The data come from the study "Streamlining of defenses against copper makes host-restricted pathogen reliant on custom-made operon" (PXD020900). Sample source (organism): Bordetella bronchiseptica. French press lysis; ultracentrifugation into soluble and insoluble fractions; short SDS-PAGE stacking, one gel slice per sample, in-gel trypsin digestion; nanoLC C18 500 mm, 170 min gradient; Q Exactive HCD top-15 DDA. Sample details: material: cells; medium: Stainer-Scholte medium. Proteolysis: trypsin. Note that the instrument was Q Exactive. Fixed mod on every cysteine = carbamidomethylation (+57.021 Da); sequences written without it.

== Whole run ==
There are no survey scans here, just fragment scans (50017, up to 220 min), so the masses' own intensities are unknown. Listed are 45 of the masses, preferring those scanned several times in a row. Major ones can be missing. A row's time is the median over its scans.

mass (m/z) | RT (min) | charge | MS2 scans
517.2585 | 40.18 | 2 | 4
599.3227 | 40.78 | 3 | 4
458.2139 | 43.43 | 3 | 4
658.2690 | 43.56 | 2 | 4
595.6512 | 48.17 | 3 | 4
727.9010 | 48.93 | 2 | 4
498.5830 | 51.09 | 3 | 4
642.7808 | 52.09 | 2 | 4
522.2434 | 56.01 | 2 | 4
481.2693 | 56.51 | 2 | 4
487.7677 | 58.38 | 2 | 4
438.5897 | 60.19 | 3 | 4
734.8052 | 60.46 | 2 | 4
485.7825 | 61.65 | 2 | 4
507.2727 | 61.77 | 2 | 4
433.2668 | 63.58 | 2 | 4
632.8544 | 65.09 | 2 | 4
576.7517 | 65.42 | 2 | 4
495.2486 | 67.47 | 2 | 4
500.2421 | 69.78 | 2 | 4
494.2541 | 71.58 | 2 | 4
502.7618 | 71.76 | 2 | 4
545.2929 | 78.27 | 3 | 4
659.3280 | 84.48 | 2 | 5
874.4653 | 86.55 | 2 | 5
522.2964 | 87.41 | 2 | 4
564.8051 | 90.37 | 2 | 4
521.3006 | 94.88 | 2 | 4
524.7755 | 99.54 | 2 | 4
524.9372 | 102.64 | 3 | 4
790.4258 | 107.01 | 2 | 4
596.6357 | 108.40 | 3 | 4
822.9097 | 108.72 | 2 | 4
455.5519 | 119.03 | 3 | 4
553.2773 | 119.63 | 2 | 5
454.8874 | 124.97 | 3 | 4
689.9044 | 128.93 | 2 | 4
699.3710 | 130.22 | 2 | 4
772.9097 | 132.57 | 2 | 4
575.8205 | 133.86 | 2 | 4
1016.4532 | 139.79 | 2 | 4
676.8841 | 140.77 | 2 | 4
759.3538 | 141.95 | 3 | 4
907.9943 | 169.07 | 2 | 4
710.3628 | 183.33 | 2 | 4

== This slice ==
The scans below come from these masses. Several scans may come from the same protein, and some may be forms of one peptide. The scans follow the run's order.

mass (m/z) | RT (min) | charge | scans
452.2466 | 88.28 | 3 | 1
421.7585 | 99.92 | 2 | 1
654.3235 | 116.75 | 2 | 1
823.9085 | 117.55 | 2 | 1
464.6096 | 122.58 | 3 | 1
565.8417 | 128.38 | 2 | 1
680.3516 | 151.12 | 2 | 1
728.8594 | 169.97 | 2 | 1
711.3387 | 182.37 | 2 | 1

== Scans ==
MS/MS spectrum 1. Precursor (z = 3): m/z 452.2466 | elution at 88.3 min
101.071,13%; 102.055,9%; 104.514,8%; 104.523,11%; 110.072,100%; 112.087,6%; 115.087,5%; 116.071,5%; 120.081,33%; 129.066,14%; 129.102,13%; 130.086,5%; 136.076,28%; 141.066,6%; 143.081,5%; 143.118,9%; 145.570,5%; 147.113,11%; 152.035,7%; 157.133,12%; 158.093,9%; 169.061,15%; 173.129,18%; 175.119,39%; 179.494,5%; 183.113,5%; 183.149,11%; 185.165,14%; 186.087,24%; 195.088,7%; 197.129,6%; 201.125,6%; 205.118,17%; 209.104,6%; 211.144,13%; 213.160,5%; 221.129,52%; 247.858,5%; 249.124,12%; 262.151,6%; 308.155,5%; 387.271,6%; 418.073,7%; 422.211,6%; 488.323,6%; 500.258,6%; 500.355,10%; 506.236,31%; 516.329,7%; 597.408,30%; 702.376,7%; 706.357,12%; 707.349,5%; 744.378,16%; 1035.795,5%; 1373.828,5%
What it could be:
1) RFSDHDPLLVR - 90%
Source protein: Nucleotide-binding protein BB4511 (BB4511, Q7WEX0)
Annotation:
mz,ion
175.119,y1
387.271,y3
500.355,y4
597.408,y5
506.236,b4
158.093,y1-NH3
110.072,imm H
112.087,imm R-NH3
120.081,imm F

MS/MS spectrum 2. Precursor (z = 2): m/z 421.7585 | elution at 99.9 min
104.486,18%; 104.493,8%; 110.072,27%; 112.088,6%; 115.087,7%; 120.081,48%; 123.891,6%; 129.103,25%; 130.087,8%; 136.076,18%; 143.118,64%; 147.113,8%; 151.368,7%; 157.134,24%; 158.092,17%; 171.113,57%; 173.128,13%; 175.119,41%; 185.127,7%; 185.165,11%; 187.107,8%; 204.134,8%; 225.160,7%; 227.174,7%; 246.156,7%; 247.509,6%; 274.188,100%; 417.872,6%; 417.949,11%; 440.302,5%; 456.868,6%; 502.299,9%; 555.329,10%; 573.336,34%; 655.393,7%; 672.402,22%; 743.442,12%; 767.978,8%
What it could be:
1) VAVAIDVR - 99%
Source protein: Nucleotide-binding protein BB4511 (BB4511, Q7WEX0)
Annotation:
mz,ion
175.119,y1
274.188,y2
502.299,y4
573.336,y5
672.402,y6
743.442,y7
171.113,b2
158.092,y1-NH3
555.329,y5-H2O
143.118,a2
157.134,internal-AI-CO
185.127,internal-AI
112.088,imm R-NH3

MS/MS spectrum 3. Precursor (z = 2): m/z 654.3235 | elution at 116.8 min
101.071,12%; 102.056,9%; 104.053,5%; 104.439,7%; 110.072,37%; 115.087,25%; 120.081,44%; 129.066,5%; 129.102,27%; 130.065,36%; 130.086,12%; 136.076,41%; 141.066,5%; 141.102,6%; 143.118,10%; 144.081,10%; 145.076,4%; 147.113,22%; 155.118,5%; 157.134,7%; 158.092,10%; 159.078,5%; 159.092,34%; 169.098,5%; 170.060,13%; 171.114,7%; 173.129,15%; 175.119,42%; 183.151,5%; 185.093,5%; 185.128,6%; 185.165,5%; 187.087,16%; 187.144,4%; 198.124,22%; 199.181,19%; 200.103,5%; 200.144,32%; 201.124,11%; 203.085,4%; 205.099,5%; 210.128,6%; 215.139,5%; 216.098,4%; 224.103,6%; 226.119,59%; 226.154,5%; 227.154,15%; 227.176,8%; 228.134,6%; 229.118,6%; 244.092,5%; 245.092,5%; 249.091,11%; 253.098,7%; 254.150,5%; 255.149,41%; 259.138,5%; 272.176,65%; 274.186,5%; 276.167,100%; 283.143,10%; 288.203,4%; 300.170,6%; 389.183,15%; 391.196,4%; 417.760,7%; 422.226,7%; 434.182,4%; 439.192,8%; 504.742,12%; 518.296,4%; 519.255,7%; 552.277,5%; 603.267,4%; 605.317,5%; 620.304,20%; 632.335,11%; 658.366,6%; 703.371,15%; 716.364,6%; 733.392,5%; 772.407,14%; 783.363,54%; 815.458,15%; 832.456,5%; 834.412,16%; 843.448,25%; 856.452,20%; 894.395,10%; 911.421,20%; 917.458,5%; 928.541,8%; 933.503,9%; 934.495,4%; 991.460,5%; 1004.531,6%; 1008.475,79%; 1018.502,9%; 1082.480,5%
What it could be:
1) WLPQYTQDTR - 99%
Source protein: Nucleotide-binding protein BB4511 (BB4511, Q7WEX0)
Annotation:
mz,ion
175.119,y1
276.167,y2
391.196,y3
519.255,y4
620.304,y5
783.363,y6
911.421,y7
1008.475,y8
504.742,y8^2
300.170,b2
917.458,b7
158.092,y1-NH3
259.138,y2-NH3
603.267,y5-NH3
894.395,y7-NH3
991.460,y8-NH3
552.277,y9-H2O^2
272.176,a2
389.183,internal-PQY
101.071,imm Q
136.076,imm Y
159.092,imm W

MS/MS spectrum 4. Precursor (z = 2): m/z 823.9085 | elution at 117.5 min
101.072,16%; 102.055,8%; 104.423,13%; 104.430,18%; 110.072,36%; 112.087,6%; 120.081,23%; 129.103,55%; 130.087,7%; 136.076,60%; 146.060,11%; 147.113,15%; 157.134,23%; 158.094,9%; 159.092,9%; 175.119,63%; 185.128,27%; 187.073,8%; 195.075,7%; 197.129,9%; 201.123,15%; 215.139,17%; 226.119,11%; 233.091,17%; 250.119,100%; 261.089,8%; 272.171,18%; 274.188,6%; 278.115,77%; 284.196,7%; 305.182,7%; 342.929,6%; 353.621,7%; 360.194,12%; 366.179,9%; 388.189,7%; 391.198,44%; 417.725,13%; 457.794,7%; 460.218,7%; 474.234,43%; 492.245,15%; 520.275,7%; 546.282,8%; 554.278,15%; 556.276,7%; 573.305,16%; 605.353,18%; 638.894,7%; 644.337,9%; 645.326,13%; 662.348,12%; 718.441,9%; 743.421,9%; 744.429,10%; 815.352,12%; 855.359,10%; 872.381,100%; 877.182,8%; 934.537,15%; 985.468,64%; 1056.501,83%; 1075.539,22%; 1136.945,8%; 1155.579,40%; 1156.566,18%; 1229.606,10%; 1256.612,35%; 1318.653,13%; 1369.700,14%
What it could be:
1) NYLTVAIGCTGGQHR - 99%
Source protein: Nucleotide-binding protein BB4511 (BB4511, Q7WEX0)
Annotation:
mz,ion
175.119,y1
554.278,y5
815.352,y7
872.381,y8
985.468,y9
1056.501,y10
1155.579,y11
1256.612,y12
1369.700,y13
278.115,b2
391.198,b3
492.245,b4
662.348,b6
158.094,y1-NH3
855.359,y8-NH3
261.089,b2-NH3
474.234,b4-H2O
573.305,b5-H2O
644.337,b6-H2O
645.326,b6-NH3
1075.539,b10-H2O
250.119,a2
157.134,internal-AI-CO
185.128,internal-AI
197.129,internal-LT-H2O
201.123,internal-TV
215.139,internal-LT
284.196,internal-VAI
101.072,imm Q
110.072,imm H
112.087,imm R-NH3
136.076,imm Y

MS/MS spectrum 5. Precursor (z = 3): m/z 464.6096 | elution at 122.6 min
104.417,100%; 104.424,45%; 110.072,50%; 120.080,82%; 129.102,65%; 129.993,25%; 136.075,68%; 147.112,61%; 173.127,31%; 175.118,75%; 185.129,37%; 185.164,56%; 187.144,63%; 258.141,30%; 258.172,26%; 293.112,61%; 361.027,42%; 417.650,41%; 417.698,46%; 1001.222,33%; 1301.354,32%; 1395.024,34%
What it could be: none found

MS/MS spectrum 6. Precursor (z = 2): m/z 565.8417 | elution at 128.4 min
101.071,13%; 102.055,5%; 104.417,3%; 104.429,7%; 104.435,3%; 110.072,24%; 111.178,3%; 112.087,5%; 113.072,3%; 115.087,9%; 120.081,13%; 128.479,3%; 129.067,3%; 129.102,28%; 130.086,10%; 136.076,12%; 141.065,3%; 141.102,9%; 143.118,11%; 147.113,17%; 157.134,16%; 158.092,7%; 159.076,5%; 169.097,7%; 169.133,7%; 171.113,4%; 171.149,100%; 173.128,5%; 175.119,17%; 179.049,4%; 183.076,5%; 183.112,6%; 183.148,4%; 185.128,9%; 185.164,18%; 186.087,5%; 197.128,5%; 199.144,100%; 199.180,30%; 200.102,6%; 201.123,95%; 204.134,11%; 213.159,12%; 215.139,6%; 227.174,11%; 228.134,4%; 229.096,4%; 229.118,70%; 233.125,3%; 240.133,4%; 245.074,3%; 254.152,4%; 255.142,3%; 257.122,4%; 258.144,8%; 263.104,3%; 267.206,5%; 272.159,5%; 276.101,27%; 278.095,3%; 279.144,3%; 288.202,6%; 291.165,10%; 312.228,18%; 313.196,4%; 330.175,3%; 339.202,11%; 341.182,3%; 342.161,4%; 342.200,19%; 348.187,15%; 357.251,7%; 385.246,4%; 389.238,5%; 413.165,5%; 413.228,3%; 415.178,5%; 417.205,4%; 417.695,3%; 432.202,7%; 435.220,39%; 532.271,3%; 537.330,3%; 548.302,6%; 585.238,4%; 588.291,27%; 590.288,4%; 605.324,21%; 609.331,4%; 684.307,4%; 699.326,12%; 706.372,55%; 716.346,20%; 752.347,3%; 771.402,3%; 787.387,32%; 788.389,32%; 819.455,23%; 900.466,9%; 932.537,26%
What it could be:
1) VVLITGISGSGK - 99%
Source protein: Nucleotide-binding protein BB4511 (BB4511, Q7WEX0)
Annotation:
mz,ion
147.113,y1
204.134,y2
291.165,y3
348.187,y4
435.220,y5
548.302,y6
605.324,y7
706.372,y8
819.455,y9
932.537,y10
199.144,b2
312.228,b3
129.102,y1-H2O
130.086,y1-NH3
330.175,y4-H2O
417.205,y5-H2O
171.149,a2
240.133,internal-GIS-H2O
254.152,internal-ITG-H2O
258.144,internal-GIS
272.159,internal-ITG
385.246,internal-LITG

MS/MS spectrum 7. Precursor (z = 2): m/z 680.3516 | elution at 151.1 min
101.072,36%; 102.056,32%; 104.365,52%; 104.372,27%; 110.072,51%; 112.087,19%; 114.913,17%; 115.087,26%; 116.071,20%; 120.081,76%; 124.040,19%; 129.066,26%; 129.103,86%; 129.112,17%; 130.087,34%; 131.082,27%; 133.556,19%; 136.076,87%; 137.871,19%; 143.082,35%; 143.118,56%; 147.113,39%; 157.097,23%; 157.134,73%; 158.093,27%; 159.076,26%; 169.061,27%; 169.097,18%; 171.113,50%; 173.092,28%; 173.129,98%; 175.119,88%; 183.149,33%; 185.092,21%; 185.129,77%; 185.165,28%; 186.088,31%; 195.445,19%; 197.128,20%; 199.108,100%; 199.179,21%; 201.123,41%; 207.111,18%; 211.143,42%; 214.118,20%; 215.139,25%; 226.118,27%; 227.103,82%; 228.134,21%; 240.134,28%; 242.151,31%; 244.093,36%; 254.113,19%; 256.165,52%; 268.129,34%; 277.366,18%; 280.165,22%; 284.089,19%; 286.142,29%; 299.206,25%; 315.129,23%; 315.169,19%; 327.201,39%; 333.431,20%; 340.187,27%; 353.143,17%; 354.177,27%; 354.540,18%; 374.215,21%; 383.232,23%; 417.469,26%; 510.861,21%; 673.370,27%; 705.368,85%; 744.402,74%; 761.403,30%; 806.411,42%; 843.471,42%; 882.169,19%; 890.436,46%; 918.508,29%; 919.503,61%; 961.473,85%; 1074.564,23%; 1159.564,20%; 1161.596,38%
What it could be:
1) TPSLAECIALER - 99%
Source protein: Nucleotide-binding protein BB4511 (BB4511, Q7WEX0)
Annotation:
mz,ion
175.119,y1
761.403,y6
890.436,y7
961.473,y8
1074.564,y9
1161.596,y10
199.108,b2
286.142,b3
158.093,y1-NH3
268.129,b3-H2O
171.113,a2
102.056,imm E
112.087,imm R-NH3

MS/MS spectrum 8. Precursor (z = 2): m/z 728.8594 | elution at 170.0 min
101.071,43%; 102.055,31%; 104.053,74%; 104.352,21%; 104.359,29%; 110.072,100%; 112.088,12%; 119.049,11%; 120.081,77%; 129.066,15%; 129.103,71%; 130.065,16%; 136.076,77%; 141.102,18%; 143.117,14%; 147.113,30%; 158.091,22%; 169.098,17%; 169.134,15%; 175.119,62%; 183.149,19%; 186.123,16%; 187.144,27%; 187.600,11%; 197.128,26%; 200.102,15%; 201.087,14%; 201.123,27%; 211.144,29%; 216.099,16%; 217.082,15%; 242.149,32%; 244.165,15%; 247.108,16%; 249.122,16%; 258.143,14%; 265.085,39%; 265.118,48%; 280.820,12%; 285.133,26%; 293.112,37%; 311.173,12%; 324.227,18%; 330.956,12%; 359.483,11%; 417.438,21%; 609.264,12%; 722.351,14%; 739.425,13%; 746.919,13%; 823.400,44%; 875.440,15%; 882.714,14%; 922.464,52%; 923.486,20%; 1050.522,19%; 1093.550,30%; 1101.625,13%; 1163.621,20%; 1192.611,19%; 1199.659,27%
What it could be: not identified

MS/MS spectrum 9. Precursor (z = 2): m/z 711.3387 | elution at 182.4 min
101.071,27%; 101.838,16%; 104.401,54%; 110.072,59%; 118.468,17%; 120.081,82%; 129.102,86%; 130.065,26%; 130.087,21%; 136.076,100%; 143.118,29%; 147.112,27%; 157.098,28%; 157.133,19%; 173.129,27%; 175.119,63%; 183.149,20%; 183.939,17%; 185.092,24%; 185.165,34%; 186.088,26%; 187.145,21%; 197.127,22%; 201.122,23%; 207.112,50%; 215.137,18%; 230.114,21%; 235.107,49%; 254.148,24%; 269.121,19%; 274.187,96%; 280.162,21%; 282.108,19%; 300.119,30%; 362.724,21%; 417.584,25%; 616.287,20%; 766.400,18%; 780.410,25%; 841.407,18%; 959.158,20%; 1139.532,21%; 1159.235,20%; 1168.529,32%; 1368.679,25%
What it could be:
1) GVPSDADLMFDVR - 90%
Source protein: Nucleotide-binding protein BB4511 (BB4511, Q7WEX0)
Annotation:
mz,ion
175.119,y1
274.187,y2
780.410,y6
1168.529,y10
157.098,b2
254.148,b3
129.102,a2
282.108,internal-PSD-H2O
300.119,internal-PSD
120.081,imm F

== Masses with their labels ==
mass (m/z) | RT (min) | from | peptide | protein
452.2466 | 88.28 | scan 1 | RFSDHDPLLVR | BB4511
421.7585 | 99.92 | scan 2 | VAVAIDVR | BB4511
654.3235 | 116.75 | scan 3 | WLPQYTQDTR | BB4511
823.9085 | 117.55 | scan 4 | NYLTVAIGCTGGQHR | BB4511
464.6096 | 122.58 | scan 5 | no label | -
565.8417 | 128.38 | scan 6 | VVLITGISGSGK | BB4511
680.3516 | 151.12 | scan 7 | TPSLAECIALER | BB4511
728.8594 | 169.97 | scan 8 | no label | -
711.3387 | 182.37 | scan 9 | GVPSDADLMFDVR | BB4511

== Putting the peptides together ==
- Scans 1, 2, 3, 4, 6, 7 and 9: 7 peptides of Nucleotide-binding protein BB4511 (BB4511, Q7WEX0). These scans cover residues 4-15, 53-60, 117-128, 178-190, 235-259 and 270-280 of its 290 residues.